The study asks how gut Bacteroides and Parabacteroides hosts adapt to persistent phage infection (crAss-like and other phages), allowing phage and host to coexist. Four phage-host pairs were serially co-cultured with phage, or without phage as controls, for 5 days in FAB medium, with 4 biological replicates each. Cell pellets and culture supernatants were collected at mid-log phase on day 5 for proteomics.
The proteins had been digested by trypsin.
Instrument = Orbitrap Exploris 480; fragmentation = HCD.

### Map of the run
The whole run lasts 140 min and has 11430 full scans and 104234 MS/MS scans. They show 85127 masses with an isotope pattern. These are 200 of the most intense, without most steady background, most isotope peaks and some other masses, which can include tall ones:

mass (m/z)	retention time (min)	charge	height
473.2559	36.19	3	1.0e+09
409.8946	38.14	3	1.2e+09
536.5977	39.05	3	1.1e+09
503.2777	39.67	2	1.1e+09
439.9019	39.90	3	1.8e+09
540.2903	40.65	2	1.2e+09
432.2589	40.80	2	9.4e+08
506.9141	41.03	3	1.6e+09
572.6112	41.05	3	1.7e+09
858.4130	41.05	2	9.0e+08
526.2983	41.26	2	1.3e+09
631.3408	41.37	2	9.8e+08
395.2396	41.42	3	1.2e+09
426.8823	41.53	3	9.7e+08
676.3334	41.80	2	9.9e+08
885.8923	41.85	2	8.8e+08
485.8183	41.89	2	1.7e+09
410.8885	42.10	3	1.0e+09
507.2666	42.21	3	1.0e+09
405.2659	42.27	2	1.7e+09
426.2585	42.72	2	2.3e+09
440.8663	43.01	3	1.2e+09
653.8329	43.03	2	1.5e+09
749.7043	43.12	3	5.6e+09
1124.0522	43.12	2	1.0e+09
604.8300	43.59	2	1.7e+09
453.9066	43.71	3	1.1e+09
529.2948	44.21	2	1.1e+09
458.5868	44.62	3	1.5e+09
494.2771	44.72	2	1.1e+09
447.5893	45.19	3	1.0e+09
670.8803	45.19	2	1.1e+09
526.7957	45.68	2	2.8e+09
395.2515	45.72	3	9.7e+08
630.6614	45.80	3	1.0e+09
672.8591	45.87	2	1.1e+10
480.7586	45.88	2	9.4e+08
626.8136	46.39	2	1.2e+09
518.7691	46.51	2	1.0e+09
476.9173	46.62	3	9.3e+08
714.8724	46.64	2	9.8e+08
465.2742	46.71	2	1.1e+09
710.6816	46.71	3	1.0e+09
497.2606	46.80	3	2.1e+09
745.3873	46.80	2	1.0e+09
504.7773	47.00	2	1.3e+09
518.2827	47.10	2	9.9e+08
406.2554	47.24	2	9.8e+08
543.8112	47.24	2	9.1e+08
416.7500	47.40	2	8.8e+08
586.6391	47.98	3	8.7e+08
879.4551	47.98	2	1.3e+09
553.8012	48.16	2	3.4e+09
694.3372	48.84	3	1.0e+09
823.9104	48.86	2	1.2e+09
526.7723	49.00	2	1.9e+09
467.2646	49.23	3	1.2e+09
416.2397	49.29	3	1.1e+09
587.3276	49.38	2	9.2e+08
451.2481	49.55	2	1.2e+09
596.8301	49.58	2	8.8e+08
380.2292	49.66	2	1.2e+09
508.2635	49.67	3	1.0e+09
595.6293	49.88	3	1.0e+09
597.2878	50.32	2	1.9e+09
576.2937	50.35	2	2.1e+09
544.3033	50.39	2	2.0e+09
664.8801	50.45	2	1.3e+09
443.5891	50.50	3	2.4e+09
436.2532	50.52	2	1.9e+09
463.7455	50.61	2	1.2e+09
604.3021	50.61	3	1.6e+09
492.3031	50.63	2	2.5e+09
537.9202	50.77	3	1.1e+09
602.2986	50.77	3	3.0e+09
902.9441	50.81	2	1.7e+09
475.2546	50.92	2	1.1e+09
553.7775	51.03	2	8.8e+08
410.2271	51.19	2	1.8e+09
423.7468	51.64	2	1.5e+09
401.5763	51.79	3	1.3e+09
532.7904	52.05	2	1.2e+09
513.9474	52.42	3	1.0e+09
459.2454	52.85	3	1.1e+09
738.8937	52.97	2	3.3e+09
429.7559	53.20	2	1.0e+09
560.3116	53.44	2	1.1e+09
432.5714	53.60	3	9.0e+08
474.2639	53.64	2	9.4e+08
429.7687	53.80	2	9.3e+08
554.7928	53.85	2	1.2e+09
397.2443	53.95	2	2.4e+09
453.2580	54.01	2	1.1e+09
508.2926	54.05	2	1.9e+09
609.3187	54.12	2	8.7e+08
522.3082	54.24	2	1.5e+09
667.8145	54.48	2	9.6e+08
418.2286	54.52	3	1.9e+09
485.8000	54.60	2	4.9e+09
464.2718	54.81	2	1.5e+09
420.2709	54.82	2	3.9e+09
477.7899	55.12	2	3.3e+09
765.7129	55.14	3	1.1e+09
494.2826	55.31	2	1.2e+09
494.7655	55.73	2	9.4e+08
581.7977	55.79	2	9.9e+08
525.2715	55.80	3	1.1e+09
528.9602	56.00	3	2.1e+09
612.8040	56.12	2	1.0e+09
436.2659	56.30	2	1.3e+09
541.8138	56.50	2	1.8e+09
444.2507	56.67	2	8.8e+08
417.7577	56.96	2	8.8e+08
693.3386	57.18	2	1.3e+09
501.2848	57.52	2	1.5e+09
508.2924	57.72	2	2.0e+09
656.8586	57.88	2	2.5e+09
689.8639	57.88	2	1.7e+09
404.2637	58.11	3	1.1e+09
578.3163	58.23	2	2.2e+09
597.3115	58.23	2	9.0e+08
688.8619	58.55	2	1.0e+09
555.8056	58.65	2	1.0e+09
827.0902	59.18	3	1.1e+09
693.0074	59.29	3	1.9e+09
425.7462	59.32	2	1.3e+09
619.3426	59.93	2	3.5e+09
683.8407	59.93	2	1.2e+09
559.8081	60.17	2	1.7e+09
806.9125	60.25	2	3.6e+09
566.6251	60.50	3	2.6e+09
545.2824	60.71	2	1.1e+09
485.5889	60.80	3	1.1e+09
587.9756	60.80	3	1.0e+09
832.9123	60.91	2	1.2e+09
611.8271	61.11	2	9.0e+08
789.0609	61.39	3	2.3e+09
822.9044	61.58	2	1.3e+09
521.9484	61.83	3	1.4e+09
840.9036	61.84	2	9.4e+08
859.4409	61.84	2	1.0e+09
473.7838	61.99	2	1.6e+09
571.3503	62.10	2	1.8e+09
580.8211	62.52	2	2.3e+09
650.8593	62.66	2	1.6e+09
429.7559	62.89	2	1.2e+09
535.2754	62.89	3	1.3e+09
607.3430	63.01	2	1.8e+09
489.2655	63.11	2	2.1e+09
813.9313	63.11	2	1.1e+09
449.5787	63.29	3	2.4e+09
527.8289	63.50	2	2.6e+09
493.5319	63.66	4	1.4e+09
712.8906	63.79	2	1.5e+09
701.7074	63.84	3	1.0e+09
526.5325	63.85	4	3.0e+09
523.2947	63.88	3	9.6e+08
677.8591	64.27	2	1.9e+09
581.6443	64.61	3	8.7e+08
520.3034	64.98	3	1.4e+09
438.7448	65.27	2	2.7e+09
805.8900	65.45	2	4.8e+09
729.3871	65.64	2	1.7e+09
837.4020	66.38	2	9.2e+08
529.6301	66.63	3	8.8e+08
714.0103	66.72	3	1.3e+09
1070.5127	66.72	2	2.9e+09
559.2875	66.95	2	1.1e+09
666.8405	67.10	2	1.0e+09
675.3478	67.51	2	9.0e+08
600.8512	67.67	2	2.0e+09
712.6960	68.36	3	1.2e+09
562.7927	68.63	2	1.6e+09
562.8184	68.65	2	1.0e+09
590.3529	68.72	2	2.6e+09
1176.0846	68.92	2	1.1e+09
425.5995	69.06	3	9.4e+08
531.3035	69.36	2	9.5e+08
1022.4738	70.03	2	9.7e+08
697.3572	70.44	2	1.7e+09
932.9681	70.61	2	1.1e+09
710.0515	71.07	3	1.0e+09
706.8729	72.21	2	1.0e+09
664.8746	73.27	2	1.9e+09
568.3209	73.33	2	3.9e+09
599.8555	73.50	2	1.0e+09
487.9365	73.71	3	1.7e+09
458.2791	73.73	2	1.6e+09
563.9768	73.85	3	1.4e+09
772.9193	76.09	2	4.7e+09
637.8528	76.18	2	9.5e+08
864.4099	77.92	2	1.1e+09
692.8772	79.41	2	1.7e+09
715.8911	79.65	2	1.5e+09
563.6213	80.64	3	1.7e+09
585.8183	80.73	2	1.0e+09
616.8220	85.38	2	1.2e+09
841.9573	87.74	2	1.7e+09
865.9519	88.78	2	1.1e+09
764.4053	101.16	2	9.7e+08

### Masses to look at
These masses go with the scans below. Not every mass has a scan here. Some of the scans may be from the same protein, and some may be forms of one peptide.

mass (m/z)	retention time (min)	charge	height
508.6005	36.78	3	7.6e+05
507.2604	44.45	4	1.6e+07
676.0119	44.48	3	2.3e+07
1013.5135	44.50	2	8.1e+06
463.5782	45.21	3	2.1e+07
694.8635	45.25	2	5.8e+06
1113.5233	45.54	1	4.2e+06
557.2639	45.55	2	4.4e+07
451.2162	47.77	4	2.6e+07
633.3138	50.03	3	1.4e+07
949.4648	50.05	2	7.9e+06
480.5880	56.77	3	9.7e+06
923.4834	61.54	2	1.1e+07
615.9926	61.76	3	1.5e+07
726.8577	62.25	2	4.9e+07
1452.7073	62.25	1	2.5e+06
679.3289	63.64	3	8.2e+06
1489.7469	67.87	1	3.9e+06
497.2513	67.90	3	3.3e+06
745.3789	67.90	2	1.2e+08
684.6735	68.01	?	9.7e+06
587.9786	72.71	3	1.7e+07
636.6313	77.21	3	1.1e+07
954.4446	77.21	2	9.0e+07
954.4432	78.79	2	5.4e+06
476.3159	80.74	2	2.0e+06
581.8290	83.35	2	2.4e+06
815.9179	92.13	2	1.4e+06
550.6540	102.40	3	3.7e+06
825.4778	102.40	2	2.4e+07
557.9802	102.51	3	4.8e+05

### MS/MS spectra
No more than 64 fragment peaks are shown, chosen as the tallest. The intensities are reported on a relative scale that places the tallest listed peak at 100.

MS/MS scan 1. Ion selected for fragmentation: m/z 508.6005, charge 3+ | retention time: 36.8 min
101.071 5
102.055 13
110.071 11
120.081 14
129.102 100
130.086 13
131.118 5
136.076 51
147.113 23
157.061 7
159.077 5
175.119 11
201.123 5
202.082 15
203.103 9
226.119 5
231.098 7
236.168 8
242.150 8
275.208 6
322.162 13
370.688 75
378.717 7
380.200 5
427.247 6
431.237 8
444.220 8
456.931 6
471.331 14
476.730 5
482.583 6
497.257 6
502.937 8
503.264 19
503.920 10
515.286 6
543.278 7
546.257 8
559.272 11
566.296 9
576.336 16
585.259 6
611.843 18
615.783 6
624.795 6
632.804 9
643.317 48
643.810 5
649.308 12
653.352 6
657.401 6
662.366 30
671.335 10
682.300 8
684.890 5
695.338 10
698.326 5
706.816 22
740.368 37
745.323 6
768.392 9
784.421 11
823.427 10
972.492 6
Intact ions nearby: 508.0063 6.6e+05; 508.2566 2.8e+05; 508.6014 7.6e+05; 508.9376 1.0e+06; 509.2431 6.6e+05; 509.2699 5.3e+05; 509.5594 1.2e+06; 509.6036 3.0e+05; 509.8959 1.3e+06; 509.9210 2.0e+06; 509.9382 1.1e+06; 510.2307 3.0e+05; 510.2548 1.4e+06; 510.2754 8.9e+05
Sequence: no confident match

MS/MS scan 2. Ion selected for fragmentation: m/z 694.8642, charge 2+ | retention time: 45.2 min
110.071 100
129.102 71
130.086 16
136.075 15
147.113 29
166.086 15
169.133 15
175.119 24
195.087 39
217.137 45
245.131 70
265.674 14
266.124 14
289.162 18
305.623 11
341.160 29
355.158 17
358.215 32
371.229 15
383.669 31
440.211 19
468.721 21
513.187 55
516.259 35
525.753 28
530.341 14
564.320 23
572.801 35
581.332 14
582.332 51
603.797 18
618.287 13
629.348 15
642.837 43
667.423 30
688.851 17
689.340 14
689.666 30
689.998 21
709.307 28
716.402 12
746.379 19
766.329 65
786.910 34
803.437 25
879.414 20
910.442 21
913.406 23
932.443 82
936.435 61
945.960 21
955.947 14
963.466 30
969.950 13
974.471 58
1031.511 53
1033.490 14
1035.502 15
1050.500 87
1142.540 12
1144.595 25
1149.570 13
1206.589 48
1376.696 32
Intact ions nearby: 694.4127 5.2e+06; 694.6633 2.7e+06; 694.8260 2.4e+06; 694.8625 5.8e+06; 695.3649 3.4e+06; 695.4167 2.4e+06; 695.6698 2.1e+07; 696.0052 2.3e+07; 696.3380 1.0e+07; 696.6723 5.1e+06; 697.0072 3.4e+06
Sequence: MLIVGEKEAENR - confident, 99%
From: Threonine--tRNA ligase (thrS, A0AAQ0LP66, Bacteroides intestinalis)
Fragment annotation:
175.12  y1
289.16  y2
618.29  y5
746.38  y6
932.44  y8
1031.51  y9
516.26  y9++
1144.60  y10
572.80  y10++
629.35  y11++
245.13  b2
358.22  b3
217.14  a2

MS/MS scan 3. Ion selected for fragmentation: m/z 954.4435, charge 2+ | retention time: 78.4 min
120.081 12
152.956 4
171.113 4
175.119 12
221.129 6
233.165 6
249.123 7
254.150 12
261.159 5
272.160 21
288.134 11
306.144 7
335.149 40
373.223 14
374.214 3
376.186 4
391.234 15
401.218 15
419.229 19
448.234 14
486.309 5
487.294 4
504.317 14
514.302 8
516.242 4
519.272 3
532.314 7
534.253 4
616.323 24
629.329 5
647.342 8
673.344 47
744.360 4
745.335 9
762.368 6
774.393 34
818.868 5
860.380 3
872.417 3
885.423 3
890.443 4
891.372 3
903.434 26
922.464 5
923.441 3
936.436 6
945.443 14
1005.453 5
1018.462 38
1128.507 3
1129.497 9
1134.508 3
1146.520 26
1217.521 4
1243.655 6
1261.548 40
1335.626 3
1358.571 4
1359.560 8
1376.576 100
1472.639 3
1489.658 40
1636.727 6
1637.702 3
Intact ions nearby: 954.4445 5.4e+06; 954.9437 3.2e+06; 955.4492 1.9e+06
Sequence: LGTFLDDQDETGPAIC(+57.02)R - confident, 99%
From: XRE family transcriptional regulator (DWX27_16470, A0A3E4L2K6, Bacteroides intestinalis)
Fragment annotation:
175.12  y1
335.15  y2
448.23  y3
519.27  y4
616.32  y5
673.34  y6
774.39  y7
903.43  y8
1018.46  y9
1146.52  y10
1261.55  y11
1376.58  y12
1489.66  y13
745.34  y13++
1636.73  y14
818.87  y14++
171.11  b2
272.16  b3
419.23  b4
532.31  b5
647.34  b6
762.37  b7
1005.45  b9
885.42  y8-H2O
1128.51  y10-H2O
1129.50  y10-NH3
1358.57  y12-H2O
1472.64  y13-NH3
860.38  y15-H2O++
254.15  b3-H2O
401.22  b4-H2O
514.30  b5-H2O
629.33  b6-H2O
744.36  b7-H2O
872.42  b8-H2O
1217.52  b11-H2O
391.23  a4
504.32  a5
945.44  precursor-H2O++
221.13  int(TF-CO)
233.17  int(FL-CO)
249.12  int(TF)
261.16  int(FL)
288.13  int(GTF-H2O)
306.14  int(GTF)
376.19  int(FLD)
120.08  immonium F

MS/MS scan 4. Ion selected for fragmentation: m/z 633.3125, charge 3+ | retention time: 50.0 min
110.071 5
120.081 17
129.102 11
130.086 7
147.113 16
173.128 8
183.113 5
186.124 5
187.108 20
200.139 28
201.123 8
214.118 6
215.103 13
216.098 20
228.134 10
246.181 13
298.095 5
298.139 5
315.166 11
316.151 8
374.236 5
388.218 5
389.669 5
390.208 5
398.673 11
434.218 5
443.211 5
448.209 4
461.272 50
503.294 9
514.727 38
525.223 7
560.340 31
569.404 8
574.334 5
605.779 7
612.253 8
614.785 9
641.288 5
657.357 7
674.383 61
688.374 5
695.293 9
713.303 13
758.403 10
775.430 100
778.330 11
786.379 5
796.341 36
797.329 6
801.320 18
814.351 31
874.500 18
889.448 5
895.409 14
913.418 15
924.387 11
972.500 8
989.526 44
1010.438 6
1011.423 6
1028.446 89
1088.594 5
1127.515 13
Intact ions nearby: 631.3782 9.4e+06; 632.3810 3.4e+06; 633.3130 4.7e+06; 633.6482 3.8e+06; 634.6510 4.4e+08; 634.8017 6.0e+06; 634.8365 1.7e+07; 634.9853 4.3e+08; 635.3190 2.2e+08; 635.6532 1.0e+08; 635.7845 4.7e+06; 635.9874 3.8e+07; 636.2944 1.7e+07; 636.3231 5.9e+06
Sequence: TESKDTISFSNNAIQSR - fairly confident, 90%
From: XRE family transcriptional regulator (DWX27_16470, A0A3E4L2K6, Bacteroides intestinalis)
Fragment annotation:
390.21  y3
503.29  y4
574.33  y5
688.37  y6
889.45  y8
605.78  b11++
215.10  b4-NH3++
120.08  immonium F

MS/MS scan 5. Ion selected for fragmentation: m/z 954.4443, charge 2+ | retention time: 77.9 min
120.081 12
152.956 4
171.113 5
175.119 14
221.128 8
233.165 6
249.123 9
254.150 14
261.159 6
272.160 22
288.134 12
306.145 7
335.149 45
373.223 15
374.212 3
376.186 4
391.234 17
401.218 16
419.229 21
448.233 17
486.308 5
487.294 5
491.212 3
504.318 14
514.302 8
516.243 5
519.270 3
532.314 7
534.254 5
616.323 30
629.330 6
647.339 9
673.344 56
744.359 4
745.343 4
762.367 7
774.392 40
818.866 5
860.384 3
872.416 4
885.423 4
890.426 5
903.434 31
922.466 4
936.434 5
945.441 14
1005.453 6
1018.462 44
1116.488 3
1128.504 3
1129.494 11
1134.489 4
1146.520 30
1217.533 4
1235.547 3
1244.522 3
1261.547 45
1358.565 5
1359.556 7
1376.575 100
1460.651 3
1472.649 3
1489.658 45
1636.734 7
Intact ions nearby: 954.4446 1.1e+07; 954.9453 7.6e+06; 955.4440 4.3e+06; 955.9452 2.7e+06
Same precursor as scan 3 and at about the same time. Recurring here: scan 3's y8, y9, y10, y11, y12, y13, y14 and y14++.
Sequence: LGTFLDDQDETGPAIC(+57.02)R - confident, 99%
From: XRE family transcriptional regulator (DWX27_16470, A0A3E4L2K6, Bacteroides intestinalis)
Fragment annotation:
175.12  y1
335.15  y2
448.23  y3
519.27  y4
616.32  y5
673.34  y6
774.39  y7
903.43  y8
1018.46  y9
1146.52  y10
1261.55  y11
1376.58  y12
1489.66  y13
1636.73  y14
818.87  y14++
171.11  b2
272.16  b3
419.23  b4
532.31  b5
647.34  b6
762.37  b7
890.43  b8
1005.45  b9
1134.49  b10
1235.55  b11
1460.65  b14
885.42  y8-H2O
1128.50  y10-H2O
1129.49  y10-NH3
1244.52  y11-NH3
1358.57  y12-H2O
1359.56  y12-NH3
860.38  y15-H2O++
254.15  b3-H2O
401.22  b4-H2O
514.30  b5-H2O
629.33  b6-H2O
744.36  b7-H2O
872.42  b8-H2O
1116.49  b10-H2O
1217.53  b11-H2O
391.23  a4
504.32  a5
945.44  precursor-H2O++
221.13  int(TF-CO)
233.17  int(FL-CO)
249.12  int(TF)
261.16  int(FL)
288.13  int(GTF-H2O)
306.15  int(GTF)
376.19  int(FLD)
491.21  int(FLDD)
120.08  immonium F

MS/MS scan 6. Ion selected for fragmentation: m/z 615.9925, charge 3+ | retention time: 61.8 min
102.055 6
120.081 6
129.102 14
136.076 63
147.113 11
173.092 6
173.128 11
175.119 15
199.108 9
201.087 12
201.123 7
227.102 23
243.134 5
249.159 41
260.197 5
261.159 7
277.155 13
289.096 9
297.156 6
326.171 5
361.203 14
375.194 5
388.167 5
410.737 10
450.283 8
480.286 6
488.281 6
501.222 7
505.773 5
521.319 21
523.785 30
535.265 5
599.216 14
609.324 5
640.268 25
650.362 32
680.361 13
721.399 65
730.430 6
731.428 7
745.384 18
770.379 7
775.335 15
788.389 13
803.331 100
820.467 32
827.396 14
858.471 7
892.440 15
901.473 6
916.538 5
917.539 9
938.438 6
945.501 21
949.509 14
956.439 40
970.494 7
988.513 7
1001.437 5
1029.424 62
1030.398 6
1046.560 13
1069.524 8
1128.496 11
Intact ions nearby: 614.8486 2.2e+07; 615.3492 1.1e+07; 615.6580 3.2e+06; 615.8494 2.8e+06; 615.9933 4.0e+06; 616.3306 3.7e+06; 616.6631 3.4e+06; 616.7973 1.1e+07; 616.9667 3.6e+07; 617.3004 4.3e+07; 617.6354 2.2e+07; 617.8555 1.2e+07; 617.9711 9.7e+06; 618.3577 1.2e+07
Sequence: SLRESQSISIEQLAER - fairly confident, 90%
From: XRE family transcriptional regulator (DWX27_16470, A0A3E4L2K6, Bacteroides intestinalis)
Fragment annotation:
175.12  y1
375.19  y3
488.28  y4
745.38  y6
858.47  y7
945.50  y8
201.12  b2
788.39  b7
901.47  b8
988.51  b9
770.38  b7-H2O
970.49  b9-H2O
173.13  a2
102.06  immonium E
Probable second peptide in the scan: YLEM(+15.99)AEGYIK, charge 2, m/z 616.80; its peaks: y1 147.11, y2 260.20, b2 277.16, y5 609.32, y6 680.36, y7 827.40, y8 956.44, y9 1069.52

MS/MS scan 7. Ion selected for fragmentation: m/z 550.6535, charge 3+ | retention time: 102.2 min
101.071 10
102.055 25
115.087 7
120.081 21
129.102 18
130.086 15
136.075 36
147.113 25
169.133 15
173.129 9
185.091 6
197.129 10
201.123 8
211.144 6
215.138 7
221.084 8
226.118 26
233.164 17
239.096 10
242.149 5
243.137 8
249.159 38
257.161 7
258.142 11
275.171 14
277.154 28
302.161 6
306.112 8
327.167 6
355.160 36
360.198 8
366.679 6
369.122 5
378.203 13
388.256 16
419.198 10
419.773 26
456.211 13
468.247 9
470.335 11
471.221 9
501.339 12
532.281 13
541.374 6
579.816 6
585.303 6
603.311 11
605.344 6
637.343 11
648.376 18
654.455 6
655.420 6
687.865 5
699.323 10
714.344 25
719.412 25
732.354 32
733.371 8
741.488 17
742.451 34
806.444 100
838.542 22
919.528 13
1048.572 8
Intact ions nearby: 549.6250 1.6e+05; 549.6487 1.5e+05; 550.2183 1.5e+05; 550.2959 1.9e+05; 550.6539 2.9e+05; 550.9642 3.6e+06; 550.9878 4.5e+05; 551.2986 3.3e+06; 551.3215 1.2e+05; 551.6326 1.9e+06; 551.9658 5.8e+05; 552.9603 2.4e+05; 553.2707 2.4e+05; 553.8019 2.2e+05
Sequence: IENNIDLPSLAPLIK - confident, 98%
From: XRE family transcriptional regulator (DWX27_16470, A0A3E4L2K6, Bacteroides intestinalis)
Fragment annotation:
147.11  y1
470.34  y4
541.37  y5
654.46  y6
741.49  y7
838.54  y8
419.77  y8++
243.14  b2
471.22  b4
699.32  b6
129.10  y1-H2O
130.09  y1-NH3
215.14  a2
102.06  immonium E
Probable second peptide in the scan: LYTPQEISAM(+15.99)ILQK, charge 3, m/z 550.96; its peaks: y2 275.17, b2 277.15, b3 378.20, y3 388.26, y4 501.34, b5 603.31, y5 648.38, y6 719.41, b6 732.35, y7 806.44, y8 919.53, y9 1048.57

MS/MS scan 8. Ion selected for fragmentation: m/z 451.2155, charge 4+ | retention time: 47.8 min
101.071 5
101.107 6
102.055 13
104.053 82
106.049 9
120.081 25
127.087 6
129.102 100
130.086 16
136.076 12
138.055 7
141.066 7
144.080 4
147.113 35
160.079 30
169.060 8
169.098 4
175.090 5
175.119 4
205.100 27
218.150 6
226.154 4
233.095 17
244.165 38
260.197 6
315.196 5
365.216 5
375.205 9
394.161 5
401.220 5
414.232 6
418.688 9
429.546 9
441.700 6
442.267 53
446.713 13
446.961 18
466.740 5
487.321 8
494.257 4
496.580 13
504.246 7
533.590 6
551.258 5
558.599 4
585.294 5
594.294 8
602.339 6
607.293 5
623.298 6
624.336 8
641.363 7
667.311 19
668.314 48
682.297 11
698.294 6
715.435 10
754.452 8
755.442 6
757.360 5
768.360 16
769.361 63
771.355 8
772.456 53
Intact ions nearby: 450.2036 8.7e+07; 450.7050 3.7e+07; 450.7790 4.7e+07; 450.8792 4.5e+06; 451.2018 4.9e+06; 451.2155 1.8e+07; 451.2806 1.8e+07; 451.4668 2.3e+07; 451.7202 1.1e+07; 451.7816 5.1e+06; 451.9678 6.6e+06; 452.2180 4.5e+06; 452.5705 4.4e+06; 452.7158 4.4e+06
Sequence: QGEGDKGTMKFEEFAK - confident, 99%
From: Threonine--tRNA ligase (thrS, A0AAQ0LP66, Bacteroides intestinalis)
Fragment annotation:
147.11  y1
218.15  y2
365.22  y3
494.26  y4
623.30  y5
594.29  y10++
496.58  y13+++
558.60  y15+++
129.10  y1-H2O
130.09  y1-NH3
585.29  y10-H2O++
169.06  b2-NH3
101.07  a1
446.71  precursor-H2O++++
446.96  precursor-NH3++++
101.11  immonium K
102.06  immonium E
104.05  immonium M
120.08  immonium F
Probable second peptide in the scan: MTYEMPK, charge 2, m/z 450.20; its peaks: b2 233.10, y2 244.17, y3 375.21, y4 504.25, y5 667.31, y6 768.36

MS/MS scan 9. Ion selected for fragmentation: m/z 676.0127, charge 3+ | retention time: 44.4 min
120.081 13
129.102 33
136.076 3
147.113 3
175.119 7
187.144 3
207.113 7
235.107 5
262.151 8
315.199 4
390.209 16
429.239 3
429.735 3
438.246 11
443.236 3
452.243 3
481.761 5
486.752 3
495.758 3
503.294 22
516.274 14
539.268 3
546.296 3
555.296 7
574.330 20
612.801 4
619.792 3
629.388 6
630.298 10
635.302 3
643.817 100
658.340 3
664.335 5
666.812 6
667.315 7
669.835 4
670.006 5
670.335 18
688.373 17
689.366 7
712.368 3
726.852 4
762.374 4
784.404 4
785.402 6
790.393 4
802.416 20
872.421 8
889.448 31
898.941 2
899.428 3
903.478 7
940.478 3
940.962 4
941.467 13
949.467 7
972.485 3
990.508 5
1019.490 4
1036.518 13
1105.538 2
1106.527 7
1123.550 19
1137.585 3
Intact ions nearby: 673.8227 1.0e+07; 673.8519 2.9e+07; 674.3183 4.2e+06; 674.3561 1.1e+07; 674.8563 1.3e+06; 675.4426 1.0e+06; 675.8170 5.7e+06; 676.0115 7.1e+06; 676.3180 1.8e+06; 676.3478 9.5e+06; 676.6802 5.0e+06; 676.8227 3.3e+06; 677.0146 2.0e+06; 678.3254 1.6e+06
Relative to scan 4, the neutral mass is about 128.10 Da heavier. The peaks in common include scan 4's y3, y4, y6 and y8. Moved by the same mass, divided by the ion's charge: that scan's b11++ to 669.84 (b12++ here).
Sequence: KTESKDTISFSNNAIQSR - confident, 99%
From: XRE family transcriptional regulator (DWX27_16470, A0A3E4L2K6, Bacteroides intestinalis)
Fragment annotation:
175.12  y1
262.15  y2
390.21  y3
503.29  y4
688.37  y6
802.42  y7
889.45  y8
1036.52  y9
1123.55  y10
898.94  y16++
949.47  y17++
790.39  b7
903.48  b8
452.24  b8++
990.51  b9
495.76  b9++
1137.59  b10
669.84  b12++
726.85  b13++
762.37  b14++
784.40  y7-H2O
872.42  y8-NH3
1019.49  y9-NH3
1105.54  y10-H2O
1106.53  y10-NH3
443.24  b8-H2O++
486.75  b9-H2O++
670.01  precursor-H2O+++
670.34  precursor-NH3+++
207.11  int(SF-CO)
235.11  int(SF)
120.08  immonium F

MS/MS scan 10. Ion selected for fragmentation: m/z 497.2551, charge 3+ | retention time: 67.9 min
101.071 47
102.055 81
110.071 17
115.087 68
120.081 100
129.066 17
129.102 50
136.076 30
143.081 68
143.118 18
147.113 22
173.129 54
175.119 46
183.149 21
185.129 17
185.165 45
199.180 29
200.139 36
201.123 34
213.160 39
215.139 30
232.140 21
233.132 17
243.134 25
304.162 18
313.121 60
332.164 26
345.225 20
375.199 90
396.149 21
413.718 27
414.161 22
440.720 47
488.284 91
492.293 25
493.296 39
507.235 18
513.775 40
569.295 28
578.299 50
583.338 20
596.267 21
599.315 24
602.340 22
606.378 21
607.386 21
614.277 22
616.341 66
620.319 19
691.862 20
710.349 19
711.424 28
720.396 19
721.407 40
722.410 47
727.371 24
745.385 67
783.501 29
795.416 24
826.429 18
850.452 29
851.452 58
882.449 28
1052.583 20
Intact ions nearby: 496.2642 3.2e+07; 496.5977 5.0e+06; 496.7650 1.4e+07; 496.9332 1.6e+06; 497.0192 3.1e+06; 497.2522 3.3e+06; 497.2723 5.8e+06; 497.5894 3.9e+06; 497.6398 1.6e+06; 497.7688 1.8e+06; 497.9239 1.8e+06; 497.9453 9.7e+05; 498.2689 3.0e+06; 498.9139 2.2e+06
Against scan 6, this peptide measures about 356.21 Da lighter. Recurring here: scan 6's y1, y3 and y4.
Sequence: ESQSISIEQLAER - confident, 99%
From: XRE family transcriptional regulator (DWX27_16470, A0A3E4L2K6, Bacteroides intestinalis)
Fragment annotation:
175.12  y1
304.16  y2
375.20  y3
488.28  y4
616.34  y5
599.32  y5-NH3
414.16  b4-H2O
614.28  b6-H2O
727.37  b7-H2O
102.06  a1
745.39  precursor++
101.07  immonium Q

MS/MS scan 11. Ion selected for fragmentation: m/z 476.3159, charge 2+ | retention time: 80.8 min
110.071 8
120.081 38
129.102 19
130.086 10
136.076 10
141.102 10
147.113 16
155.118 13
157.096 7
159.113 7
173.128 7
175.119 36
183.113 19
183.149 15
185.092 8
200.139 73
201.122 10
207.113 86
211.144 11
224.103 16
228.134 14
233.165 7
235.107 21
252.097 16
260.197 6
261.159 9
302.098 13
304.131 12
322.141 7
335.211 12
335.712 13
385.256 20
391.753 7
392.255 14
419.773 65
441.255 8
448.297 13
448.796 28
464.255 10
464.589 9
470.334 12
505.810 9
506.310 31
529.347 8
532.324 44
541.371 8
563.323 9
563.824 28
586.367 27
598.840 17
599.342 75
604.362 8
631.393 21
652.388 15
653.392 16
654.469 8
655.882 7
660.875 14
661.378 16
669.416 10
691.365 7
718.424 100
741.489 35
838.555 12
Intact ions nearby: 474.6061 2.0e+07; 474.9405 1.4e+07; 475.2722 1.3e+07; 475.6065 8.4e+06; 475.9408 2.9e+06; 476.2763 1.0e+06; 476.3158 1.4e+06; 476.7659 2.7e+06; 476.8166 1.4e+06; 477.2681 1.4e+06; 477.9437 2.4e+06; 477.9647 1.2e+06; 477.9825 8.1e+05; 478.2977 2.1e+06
Sequence: LPSLAPLIK - tentative, 50%; or IPSLAPLIK - tentative, 50%
From: XRE family transcriptional regulator (DWX27_16470, A0A3E4L2K6, Bacteroides intestinalis)
Fragment annotation for the leading candidate:
147.11  y1
260.20  y2
470.33  y4
541.37  y5
741.49  y7
419.77  y8++
211.14  b2
129.10  y1-H2O
130.09  y1-NH3
183.15  a2

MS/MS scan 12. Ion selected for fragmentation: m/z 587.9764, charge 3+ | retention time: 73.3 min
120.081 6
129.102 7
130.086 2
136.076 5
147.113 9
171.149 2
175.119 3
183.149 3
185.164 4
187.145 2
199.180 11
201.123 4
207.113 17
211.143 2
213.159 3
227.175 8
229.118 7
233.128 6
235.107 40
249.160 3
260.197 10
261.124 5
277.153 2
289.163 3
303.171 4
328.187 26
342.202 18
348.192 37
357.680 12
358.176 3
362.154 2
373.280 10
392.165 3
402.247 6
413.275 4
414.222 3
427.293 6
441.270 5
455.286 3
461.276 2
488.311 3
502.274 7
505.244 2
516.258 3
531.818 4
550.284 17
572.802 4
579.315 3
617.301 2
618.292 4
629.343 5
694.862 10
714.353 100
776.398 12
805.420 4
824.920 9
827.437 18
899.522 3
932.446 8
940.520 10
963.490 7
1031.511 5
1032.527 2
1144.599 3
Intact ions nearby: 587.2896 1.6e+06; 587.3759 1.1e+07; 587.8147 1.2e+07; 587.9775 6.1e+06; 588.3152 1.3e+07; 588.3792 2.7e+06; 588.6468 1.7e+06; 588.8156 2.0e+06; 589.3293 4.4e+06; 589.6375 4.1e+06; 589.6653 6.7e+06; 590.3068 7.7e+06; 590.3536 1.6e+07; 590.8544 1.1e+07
Relative to scan 2, this peptide measures about 373.19 Da heavier. Recurring here: that scan's y2, y5, y8, y9, y9++, y10, y10++ and y11++.
Sequence: IPYMLIVGEKEAENR - fairly confident, 90%
From: Threonine--tRNA ligase (thrS, A0AAQ0LP66, Bacteroides intestinalis)
Fragment annotation:
175.12  y1
289.16  y2
618.29  y5
932.45  y8
1031.51  y9
516.26  y9++
1144.60  y10
572.80  y10++
629.34  y11++
694.86  y12++
776.40  y13++
824.92  y14++
550.28  y14+++
211.14  b2
505.24  b4
183.15  a2
136.08  immonium Y

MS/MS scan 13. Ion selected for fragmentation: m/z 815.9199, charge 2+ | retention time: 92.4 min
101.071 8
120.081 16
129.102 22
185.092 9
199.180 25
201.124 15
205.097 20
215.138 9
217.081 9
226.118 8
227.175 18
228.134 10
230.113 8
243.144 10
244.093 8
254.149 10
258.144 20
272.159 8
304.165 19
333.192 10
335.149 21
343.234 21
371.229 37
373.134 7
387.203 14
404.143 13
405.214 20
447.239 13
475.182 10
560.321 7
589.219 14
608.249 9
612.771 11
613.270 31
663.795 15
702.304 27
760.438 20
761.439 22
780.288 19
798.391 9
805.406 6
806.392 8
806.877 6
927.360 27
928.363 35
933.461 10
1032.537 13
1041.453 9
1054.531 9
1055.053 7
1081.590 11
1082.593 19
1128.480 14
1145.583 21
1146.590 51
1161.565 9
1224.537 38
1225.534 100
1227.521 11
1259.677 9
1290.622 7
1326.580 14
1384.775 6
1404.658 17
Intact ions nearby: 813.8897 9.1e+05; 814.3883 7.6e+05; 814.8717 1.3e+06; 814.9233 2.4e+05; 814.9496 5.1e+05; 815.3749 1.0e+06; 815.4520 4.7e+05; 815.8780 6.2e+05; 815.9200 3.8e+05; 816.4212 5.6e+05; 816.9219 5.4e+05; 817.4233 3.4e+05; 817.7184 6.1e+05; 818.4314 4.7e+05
Sequence: ILNEEVQNMINKW - fairly confident, 90%
From: Threonine--tRNA ligase (thrS, A0AAQ0LP66, Bacteroides intestinalis)
Fragment annotation:
205.10  y1
333.19  y2
447.24  y3
560.32  y4
805.41  y6
933.46  y7
1032.54  y8
1161.57  y9
1290.62  y10
1404.66  y11
227.18  b2
199.18  a2
101.07  immonium Q
Probable second peptide in the scan: FGVTPSIFGDASDC(+57.02)R, charge 2, m/z 814.87; its peaks: b3 304.17, y2 335.15, b4 405.21, y5 608.25, y8 927.36, y11 1224.54

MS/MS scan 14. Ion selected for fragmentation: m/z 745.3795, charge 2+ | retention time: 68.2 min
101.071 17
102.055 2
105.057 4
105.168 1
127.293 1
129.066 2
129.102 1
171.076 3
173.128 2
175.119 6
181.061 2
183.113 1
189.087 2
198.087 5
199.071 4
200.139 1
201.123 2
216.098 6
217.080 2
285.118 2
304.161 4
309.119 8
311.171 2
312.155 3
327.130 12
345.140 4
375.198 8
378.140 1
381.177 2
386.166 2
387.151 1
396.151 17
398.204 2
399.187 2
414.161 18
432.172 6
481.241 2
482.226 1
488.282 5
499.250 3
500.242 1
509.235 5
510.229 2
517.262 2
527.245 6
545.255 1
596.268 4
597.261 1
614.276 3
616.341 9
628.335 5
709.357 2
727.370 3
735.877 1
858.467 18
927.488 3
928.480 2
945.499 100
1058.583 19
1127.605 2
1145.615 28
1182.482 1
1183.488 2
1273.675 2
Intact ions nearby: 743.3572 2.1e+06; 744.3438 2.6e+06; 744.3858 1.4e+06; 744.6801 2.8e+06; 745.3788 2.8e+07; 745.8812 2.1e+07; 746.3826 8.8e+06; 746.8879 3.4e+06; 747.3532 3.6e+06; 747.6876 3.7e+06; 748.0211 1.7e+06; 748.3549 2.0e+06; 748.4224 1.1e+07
The same neutral mass as scan 10, at another charge and at about the same time. Recurring here: that scan's y1, y2, y3, y4 and y5.
Sequence: ESQSISIEQLAER - confident, 99%
From: XRE family transcriptional regulator (DWX27_16470, A0A3E4L2K6, Bacteroides intestinalis)
Fragment annotation:
175.12  y1
304.16  y2
375.20  y3
488.28  y4
616.34  y5
858.47  y7
945.50  y8
1058.58  y9
1145.62  y10
1273.68  y11
217.08  b2
345.14  b3
432.17  b4
545.26  b5
927.49  y8-H2O
928.48  y8-NH3
1127.61  y10-H2O
628.34  y11-H2O++
199.07  b2-H2O
327.13  b3-H2O
414.16  b4-H2O
527.25  b5-H2O
614.28  b6-H2O
102.06  a1
189.09  a2
517.26  a5
173.13  int(SI-CO)
183.11  int(SI-H2O)
198.09  int(SQ-H2O)
201.12  int(SI)
216.10  int(SQ)
101.07  immonium Q

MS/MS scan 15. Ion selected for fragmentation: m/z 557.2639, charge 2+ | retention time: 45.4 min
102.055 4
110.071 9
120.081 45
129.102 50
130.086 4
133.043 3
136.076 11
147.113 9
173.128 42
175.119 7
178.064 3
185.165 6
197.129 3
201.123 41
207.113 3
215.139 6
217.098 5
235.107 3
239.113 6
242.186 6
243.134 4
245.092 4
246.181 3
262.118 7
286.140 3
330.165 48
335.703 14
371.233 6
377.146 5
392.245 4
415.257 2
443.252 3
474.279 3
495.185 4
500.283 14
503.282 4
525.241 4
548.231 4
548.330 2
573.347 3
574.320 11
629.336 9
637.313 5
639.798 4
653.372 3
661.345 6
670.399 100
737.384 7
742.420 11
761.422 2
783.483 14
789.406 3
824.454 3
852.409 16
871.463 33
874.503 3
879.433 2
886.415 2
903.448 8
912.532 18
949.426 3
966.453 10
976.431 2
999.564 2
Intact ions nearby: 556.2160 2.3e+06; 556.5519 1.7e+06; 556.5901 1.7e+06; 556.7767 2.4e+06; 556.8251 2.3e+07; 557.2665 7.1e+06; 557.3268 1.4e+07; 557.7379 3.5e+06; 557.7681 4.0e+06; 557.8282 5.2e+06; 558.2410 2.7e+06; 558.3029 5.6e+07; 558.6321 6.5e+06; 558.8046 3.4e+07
Sequence: FNDYAQEVK - confident, 99%
From: Threonine--tRNA ligase (thrS, A0AAQ0LP66, Bacteroides intestinalis)
Fragment annotation:
147.11  y1
246.18  y2
503.28  y4
574.32  y5
737.38  y6
852.41  y7
966.45  y8
262.12  b2
377.15  b3
129.10  y1-H2O
130.09  y1-NH3
949.43  y8-NH3
245.09  b2-NH3
102.06  immonium E
120.08  immonium F
136.08  immonium Y

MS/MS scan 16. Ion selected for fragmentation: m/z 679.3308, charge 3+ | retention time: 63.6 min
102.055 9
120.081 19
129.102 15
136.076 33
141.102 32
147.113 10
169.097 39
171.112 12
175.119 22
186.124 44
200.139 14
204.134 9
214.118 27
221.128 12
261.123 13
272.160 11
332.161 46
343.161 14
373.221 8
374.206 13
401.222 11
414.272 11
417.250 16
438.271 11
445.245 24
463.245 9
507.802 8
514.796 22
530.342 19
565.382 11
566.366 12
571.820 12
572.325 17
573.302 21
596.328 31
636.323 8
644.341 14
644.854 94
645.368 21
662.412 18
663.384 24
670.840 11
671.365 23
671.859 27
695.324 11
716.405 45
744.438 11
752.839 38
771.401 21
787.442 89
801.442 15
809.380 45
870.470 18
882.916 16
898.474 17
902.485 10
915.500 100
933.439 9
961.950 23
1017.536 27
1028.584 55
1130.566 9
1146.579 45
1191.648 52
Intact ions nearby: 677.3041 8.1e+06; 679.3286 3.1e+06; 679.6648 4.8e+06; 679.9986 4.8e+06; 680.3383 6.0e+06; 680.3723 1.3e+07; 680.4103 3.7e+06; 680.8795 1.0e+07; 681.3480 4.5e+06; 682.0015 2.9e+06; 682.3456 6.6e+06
Compared with scan 5, the neutral mass is about 128.10 Da heavier. Shared peaks include that scan's b2 and b3. Moved by the same mass, divided by the ion's charge: that scan's y2 to 463.25 (y3 here), y6 to 801.44 (y7 here), y7 to 902.49 (y8 here), y14++ to 882.92 (y15++ here).
Sequence: LGTFLDDQDETGPAIC(+57.02)RK - confident, 99%
From: XRE family transcriptional regulator (DWX27_16470, A0A3E4L2K6, Bacteroides intestinalis)
Fragment annotation:
147.11  y1
463.25  y3
801.44  y7
401.22  y7++
902.49  y8
695.32  y12++
752.84  y13++
809.38  y14++
882.92  y15++
933.44  y16++
961.95  y17++
171.11  b2
272.16  b3
129.10  y1-H2O
102.06  immonium E
120.08  immonium F

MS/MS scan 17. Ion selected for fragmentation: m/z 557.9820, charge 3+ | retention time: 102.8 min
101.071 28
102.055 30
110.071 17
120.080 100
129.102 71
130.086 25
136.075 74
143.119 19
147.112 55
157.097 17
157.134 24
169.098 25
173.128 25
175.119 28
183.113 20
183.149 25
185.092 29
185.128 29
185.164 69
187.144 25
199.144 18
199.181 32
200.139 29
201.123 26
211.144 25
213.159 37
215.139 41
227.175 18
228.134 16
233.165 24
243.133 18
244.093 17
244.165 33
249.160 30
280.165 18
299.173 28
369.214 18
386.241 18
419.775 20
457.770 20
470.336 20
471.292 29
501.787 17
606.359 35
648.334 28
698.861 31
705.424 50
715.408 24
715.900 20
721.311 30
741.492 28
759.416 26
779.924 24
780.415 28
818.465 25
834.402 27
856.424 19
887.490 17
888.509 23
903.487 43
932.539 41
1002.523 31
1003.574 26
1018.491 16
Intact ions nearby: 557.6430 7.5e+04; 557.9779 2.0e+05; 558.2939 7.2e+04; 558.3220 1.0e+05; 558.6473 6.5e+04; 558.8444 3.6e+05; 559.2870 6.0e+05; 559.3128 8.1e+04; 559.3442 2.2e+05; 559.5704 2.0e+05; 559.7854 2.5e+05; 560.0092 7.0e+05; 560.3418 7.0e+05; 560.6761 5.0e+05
Sequence: IENNIDIPSLAPLIK and a sodium ion in place of a proton (+21.982 Da), position not fixed by the fragments - tentative, 45%; or IENNIDLPSLAPLIK with a sodium ion in place of a proton (+21.982 Da); the site is not settled - tentative, 45%
From: XRE family transcriptional regulator (DWX27_16470, A0A3E4L2K6, Bacteroides intestinalis)
Fragment annotation for the leading candidate:
147.11  y1
187.14  y3++
470.34  y4
741.49  y7
419.78  y8++
715.41  y13++
779.92  y14++
243.13  b2
721.31  b6
834.40  b7
1018.49  b9
129.10  y1-H2O
130.09  y1-NH3
215.14  a2
102.06  immonium E

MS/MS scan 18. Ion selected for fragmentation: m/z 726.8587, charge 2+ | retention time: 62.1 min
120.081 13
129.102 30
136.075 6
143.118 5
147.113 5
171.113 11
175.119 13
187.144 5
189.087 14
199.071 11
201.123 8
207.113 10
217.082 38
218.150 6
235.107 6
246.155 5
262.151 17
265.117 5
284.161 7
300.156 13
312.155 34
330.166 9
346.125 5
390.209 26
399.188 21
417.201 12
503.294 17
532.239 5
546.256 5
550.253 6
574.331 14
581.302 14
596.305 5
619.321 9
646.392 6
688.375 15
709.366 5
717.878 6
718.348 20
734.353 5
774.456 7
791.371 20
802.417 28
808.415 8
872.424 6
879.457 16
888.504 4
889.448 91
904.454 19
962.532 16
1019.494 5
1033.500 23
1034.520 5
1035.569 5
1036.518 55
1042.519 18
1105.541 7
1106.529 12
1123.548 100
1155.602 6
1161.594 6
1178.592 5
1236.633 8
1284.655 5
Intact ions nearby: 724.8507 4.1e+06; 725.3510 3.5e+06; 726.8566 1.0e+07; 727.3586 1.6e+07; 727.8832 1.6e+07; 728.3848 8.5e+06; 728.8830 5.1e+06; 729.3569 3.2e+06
Relative to scan 4, the neutral mass is about 445.21 Da lighter. The peaks in common include scan 4's y3, y4, y5, y6 and y8.
Sequence: DTISFSNNAIQSR - confident, 99%
From: XRE family transcriptional regulator (DWX27_16470, A0A3E4L2K6, Bacteroides intestinalis)
Fragment annotation:
175.12  y1
262.15  y2
390.21  y3
503.29  y4
574.33  y5
688.38  y6
802.42  y7
889.45  y8
1036.52  y9
1123.55  y10
1236.63  y11
217.08  b2
330.17  b3
417.20  b4
872.42  y8-NH3
1019.49  y9-NH3
1105.54  y10-H2O
1106.53  y10-NH3
199.07  b2-H2O
312.16  b3-H2O
399.19  b4-H2O
546.26  b5-H2O
189.09  a2
718.35  precursor-NH3++
201.12  int(IS)
207.11  int(SF-CO)
235.11  int(SF)
120.08  immonium F

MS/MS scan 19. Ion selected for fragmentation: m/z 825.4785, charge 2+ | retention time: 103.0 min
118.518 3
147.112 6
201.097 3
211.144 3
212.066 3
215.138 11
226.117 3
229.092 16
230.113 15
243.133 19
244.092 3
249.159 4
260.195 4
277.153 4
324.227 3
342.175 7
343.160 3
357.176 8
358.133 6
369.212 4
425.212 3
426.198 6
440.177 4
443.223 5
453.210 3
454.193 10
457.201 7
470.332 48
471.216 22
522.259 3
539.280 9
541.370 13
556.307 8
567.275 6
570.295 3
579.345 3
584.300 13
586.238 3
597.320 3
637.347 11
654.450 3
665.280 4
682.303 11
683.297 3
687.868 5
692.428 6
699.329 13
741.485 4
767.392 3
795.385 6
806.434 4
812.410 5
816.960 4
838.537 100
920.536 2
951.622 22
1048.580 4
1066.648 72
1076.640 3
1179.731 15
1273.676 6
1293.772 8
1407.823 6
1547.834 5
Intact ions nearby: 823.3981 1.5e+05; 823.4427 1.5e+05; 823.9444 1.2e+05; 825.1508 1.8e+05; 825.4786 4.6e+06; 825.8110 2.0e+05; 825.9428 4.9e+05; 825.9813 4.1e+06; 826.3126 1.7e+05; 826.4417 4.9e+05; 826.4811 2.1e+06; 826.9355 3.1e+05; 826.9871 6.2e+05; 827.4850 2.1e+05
Same neutral mass as scan 7, at another charge. Shared peaks include scan 7's b4, b6, y1, y4, y5, y6, y7 and y8.
Sequence: IENNIDLPSLAPLIK - confident, 98%
From: XRE family transcriptional regulator (DWX27_16470, A0A3E4L2K6, Bacteroides intestinalis)
Fragment annotation:
147.11  y1
260.20  y2
470.33  y4
541.37  y5
654.45  y6
741.49  y7
838.54  y8
951.62  y9
1066.65  y10
1179.73  y11
1293.77  y12
1407.82  y13
243.13  b2
357.18  b3
471.22  b4
584.30  b5
699.33  b6
812.41  b7
453.21  b4-H2O
454.19  b4-NH3
567.28  b5-NH3
682.30  b6-NH3
795.39  b7-NH3
215.14  a2
443.22  a4
556.31  a5
816.96  precursor-NH3++
201.10  int(NN-CO)
211.14  int(LP)
229.09  int(NN)
244.09  int(EN)
324.23  int(PLI)
342.18  int(NNI)
343.16  int(NID)
358.13  int(ENN)
369.21  int(PSLA)
457.20  int(NNID)
579.35  int(PSLAPL)

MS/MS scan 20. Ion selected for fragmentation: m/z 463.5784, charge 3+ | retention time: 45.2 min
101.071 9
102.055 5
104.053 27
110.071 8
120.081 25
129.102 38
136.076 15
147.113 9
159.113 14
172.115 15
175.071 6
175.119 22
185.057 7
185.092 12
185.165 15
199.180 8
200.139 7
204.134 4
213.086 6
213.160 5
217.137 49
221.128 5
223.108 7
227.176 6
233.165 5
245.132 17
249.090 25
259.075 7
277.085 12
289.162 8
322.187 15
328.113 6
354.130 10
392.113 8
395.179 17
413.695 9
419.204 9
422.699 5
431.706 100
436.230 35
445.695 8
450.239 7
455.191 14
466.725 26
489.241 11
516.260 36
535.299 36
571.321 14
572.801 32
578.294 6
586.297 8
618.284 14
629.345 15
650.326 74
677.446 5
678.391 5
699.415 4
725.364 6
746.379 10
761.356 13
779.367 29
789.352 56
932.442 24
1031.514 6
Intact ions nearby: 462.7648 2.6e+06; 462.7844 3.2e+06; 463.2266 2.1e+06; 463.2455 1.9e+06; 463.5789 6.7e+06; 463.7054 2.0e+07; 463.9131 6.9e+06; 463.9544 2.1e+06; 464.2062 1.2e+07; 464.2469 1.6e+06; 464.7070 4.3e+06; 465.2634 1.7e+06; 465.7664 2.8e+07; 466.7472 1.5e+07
Same neutral mass as scan 2, in a different charge state and at about the same time. The peaks in common include scan 2's y2, y5, y6, y8, y9, y9++, y10++ and y11++.
Sequence: MLIVGEKEAENR - confident, 99%
From: Threonine--tRNA ligase (thrS, A0AAQ0LP66, Bacteroides intestinalis)
Fragment annotation:
175.12  y1
289.16  y2
489.24  y4
618.28  y5
746.38  y6
932.44  y8
466.73  y8++
1031.51  y9
516.26  y9++
572.80  y10++
629.35  y11++
245.13  b2
217.14  a2
102.06  immonium E
104.05  immonium M

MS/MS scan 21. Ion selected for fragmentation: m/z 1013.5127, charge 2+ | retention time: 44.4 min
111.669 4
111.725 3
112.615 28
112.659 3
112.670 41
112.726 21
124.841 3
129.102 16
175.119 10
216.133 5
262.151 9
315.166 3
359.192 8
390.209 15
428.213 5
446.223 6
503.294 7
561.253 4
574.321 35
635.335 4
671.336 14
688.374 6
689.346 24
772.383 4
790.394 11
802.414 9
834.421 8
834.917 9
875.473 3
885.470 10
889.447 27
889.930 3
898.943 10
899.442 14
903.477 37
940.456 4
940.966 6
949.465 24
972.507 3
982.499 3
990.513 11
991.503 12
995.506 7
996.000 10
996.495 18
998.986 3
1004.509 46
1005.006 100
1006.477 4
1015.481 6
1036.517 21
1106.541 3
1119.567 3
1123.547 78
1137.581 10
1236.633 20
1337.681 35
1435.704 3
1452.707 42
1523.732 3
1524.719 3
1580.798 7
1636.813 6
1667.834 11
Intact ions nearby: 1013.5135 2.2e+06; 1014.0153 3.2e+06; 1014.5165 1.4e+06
Same neutral mass as scan 9, at another charge and at about the same time. Shared peaks include scan 9's y4, y6, y7, y8, y9, y10, y16++ and y17++.
Sequence: KTESKDTISFSNNAIQSR - confident, 99%
From: XRE family transcriptional regulator (DWX27_16470, A0A3E4L2K6, Bacteroides intestinalis)
Fragment annotation:
175.12  y1
262.15  y2
390.21  y3
503.29  y4
688.37  y6
802.41  y7
889.45  y8
1036.52  y9
1123.55  y10
1236.63  y11
1337.68  y12
1580.80  y14
1667.83  y15
834.42  y15++
898.94  y16++
949.47  y17++
359.19  b3
446.22  b4
574.32  b5
689.35  b6
790.39  b7
903.48  b8
990.51  b9
1137.58  b10
1452.71  b13
1523.73  b14
1636.81  b15
889.93  y16-H2O++
940.46  y17-H2O++
428.21  b4-H2O
671.34  b6-H2O
772.38  b7-H2O
885.47  b8-H2O
972.51  b9-H2O
1119.57  b10-H2O
1004.51  precursor-H2O++
1005.01  precursor-NH3++
216.13  int(SK)
834.92  y15++ isotope
899.44  y16++ isotope

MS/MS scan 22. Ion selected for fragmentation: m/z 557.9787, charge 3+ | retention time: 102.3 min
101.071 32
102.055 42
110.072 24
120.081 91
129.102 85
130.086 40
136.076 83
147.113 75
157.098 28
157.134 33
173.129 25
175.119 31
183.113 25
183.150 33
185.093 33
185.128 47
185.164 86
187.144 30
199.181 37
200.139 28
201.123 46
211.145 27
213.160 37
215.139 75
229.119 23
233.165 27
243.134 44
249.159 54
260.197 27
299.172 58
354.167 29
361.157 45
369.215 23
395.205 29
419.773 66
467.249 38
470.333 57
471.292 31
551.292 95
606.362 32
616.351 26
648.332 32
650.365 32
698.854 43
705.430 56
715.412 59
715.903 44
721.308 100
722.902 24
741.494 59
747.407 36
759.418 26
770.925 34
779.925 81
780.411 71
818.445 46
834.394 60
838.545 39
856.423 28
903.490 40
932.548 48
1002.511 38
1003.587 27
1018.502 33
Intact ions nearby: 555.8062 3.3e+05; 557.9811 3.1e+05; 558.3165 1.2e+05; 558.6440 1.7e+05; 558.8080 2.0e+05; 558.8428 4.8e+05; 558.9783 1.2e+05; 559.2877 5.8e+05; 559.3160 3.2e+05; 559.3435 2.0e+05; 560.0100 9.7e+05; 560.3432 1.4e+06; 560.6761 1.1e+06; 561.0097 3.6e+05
Sequence: IENNIDIPSLAPLIK plus a sodium ion in place of a proton (+21.982 Da), site not determined - tentative, 45%; or IENNIDLPSLAPLIK plus a sodium ion in place of a proton (+21.982 Da), site not determined - tentative, 45%
From: XRE family transcriptional regulator (DWX27_16470, A0A3E4L2K6, Bacteroides intestinalis)
Fragment annotation for the leading candidate:
147.11  y1
260.20  y2
187.14  y3++
470.33  y4
741.49  y7
838.55  y8
419.77  y8++
715.41  y13++
779.93  y14++
243.13  b2
721.31  b6
834.39  b7
129.10  y1-H2O
130.09  y1-NH3
770.93  y14-H2O++
215.14  a2
369.22  int(PSLA)
102.06  immonium E

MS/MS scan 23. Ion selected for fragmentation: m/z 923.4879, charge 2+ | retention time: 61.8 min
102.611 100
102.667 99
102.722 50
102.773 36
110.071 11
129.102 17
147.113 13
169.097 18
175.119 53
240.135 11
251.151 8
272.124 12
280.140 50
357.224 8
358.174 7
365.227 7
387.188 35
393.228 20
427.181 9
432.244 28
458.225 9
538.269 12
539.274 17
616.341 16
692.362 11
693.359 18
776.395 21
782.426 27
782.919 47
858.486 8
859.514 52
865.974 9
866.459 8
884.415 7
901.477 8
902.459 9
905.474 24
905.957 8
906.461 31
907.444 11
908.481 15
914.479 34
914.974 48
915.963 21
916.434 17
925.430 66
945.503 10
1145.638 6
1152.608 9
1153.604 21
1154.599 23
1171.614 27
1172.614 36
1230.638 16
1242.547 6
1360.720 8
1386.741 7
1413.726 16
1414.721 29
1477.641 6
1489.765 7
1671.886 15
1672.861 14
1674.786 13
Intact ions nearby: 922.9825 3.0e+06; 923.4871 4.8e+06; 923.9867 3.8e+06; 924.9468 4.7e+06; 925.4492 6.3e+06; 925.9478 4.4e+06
The same neutral mass as scan 6, in a different charge state and at about the same time. The peaks in common include scan 6's b8, y1 and y8.
Sequence: SLRESQSISIEQLAER - fairly confident, 90%
From: XRE family transcriptional regulator (DWX27_16470, A0A3E4L2K6, Bacteroides intestinalis)
Fragment annotation:
175.12  y1
616.34  y5
945.50  y8
1145.64  y10
1360.72  y12
1489.77  y13
357.22  b3
901.48  b8
1230.64  b11
1671.89  b15
358.17  y3-NH3
914.48  precursor-H2O++
914.97  precursor-NH3++

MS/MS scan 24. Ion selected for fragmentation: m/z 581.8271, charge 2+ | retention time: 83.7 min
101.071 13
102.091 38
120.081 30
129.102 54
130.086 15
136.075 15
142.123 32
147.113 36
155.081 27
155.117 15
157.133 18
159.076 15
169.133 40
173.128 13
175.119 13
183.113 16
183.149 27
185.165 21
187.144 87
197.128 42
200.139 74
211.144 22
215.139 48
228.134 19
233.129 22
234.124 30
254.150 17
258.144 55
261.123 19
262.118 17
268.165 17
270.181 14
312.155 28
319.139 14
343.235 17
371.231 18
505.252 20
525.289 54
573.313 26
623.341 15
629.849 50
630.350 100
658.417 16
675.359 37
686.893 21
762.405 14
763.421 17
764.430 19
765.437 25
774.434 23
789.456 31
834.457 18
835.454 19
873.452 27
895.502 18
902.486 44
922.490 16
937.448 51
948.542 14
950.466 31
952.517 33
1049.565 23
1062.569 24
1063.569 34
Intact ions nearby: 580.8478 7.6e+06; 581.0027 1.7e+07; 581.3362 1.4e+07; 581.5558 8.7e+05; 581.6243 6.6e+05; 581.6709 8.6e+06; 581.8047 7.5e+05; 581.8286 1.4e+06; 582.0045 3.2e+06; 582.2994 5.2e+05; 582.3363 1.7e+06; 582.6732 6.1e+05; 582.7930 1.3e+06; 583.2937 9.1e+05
Relative to scan 12, the neutral mass is about 599.27 Da lighter. Recurring here: that scan's b2 and b4. Shifted by that mass, divided by the ion's charge: scan 12's y14++ to 525.29 (y9++ here).
Sequence: IPYMLIVGEK - fairly confident, 90%
From: Threonine--tRNA ligase (thrS, A0AAQ0LP66, Bacteroides intestinalis)
Fragment annotation:
147.11  y1
658.42  y6
789.46  y7
952.52  y8
1049.57  y9
525.29  y9++
211.14  b2
505.25  b4
129.10  y1-H2O
130.09  y1-NH3
258.14  y2-H2O
183.15  a2
573.31  precursor-NH3++
270.18  int(IVG)
136.08  immonium Y
Probable second peptide in the scan: NFGAVGIGLC(+57.02)R, charge 2, m/z 582.30; its peaks: y1 175.12, b2 262.12, b3 319.14, y6 675.36, y7 774.43, y9 902.49

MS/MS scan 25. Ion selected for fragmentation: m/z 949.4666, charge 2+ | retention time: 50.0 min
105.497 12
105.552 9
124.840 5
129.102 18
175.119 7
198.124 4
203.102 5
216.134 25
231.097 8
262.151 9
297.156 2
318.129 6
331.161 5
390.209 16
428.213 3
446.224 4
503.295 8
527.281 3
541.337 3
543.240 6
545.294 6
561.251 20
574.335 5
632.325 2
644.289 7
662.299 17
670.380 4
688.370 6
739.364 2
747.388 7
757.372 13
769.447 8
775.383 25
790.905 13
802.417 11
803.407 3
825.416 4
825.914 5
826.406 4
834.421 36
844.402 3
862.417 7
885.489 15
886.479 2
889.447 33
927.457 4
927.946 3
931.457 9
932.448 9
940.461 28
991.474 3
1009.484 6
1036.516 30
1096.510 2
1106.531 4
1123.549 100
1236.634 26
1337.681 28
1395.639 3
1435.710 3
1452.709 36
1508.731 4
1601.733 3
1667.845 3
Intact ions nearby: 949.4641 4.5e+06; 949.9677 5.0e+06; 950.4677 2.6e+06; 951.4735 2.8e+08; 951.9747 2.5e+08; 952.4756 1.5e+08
Same neutral mass as scan 4, in a different charge state and at about the same time. The peaks in common include scan 4's y3, y4, y5, y6 and y8.
Sequence: TESKDTISFSNNAIQSR - confident, 99%
From: XRE family transcriptional regulator (DWX27_16470, A0A3E4L2K6, Bacteroides intestinalis)
Fragment annotation:
175.12  y1
262.15  y2
390.21  y3
503.30  y4
574.34  y5
688.37  y6
802.42  y7
889.45  y8
1036.52  y9
1123.55  y10
1236.63  y11
1337.68  y12
1452.71  y13
790.91  y14++
1667.85  y15
834.42  y15++
231.10  b2
318.13  b3
446.22  b4
561.25  b5
662.30  b6
775.38  b7
862.42  b8
1009.48  b9
1096.51  b10
1395.64  b13
1508.73  b14
1106.53  y10-NH3
825.42  y15-H2O++
825.91  y15-NH3++
428.21  b4-H2O
543.24  b5-H2O
644.29  b6-H2O
757.37  b7-H2O
844.40  b8-H2O
991.47  b9-H2O
203.10  a2
747.39  a7
940.46  precursor-H2O++
198.12  int(SK-H2O)
216.13  int(SK)
331.16  int(SKD)

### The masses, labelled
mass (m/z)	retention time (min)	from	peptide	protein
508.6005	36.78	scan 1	unassigned	-
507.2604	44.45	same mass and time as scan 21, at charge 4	KTESKDTISFSNNAIQSR	XRE family transcriptional regulator (A0A3E4L2K6)
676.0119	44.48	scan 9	KTESKDTISFSNNAIQSR	XRE family transcriptional regulator (A0A3E4L2K6)
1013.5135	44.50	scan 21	KTESKDTISFSNNAIQSR	XRE family transcriptional regulator (A0A3E4L2K6)
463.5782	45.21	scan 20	MLIVGEKEAENR	thrS
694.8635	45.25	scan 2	MLIVGEKEAENR	thrS
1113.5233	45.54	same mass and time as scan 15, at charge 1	FNDYAQEVK	thrS
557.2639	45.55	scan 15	FNDYAQEVK	thrS
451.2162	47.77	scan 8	QGEGDKGTMKFEEFAK	thrS
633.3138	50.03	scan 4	TESKDTISFSNNAIQSR	XRE family transcriptional regulator (A0A3E4L2K6)
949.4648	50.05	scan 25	TESKDTISFSNNAIQSR	XRE family transcriptional regulator (A0A3E4L2K6)
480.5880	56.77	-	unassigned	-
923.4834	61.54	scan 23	SLRESQSISIEQLAER	XRE family transcriptional regulator (A0A3E4L2K6)
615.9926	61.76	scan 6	SLRESQSISIEQLAER	XRE family transcriptional regulator (A0A3E4L2K6)
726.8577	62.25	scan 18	DTISFSNNAIQSR	XRE family transcriptional regulator (A0A3E4L2K6)
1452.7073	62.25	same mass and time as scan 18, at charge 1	DTISFSNNAIQSR	XRE family transcriptional regulator (A0A3E4L2K6)
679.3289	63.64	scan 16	LGTFLDDQDETGPAIC(+57.02)RK	XRE family transcriptional regulator (A0A3E4L2K6)
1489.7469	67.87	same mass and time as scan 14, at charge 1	ESQSISIEQLAER	XRE family transcriptional regulator (A0A3E4L2K6)
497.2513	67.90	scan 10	ESQSISIEQLAER	XRE family transcriptional regulator (A0A3E4L2K6)
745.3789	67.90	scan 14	ESQSISIEQLAER	XRE family transcriptional regulator (A0A3E4L2K6)
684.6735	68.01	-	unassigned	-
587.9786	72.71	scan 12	IPYMLIVGEKEAENR	thrS
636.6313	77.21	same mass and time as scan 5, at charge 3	LGTFLDDQDETGPAIC(+57.02)R	XRE family transcriptional regulator (A0A3E4L2K6)
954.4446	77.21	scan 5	LGTFLDDQDETGPAIC(+57.02)R	XRE family transcriptional regulator (A0A3E4L2K6)
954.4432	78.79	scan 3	LGTFLDDQDETGPAIC(+57.02)R	XRE family transcriptional regulator (A0A3E4L2K6)
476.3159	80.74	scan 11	LPSLAPLIK (I or L uncertain)	XRE family transcriptional regulator (A0A3E4L2K6)
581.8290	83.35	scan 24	IPYMLIVGEK	thrS
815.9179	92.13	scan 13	ILNEEVQNMINKW	thrS
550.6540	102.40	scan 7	IENNIDLPSLAPLIK	XRE family transcriptional regulator (A0A3E4L2K6)
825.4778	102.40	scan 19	IENNIDLPSLAPLIK	XRE family transcriptional regulator (A0A3E4L2K6)
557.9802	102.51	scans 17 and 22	IENNIDIPSLAPLIK plus a sodium ion in place of a proton (+21.982 Da), site not determined (I or L uncertain)	XRE family transcriptional regulator (A0A3E4L2K6)

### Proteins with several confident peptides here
- Scans 2, 8, 12, 13, 15, 20 and 24: 6 peptides of Threonine--tRNA ligase (thrS, A0AAQ0LP66, Bacteroides intestinalis). These scans cover residues 558-566, 597-611 and 618-646 of its 646 residues.
- Scans 3, 4, 5, 6, 7, 9, 10, 11, 14, 16, 17, 18, 19, 21, 22, 23 and 25: 10 peptides of XRE family transcriptional regulator (DWX27_16470, A0A3E4L2K6, Bacteroides intestinalis). These scans cover residues 13-28, 39-53 and 62-96 of its 191 residues.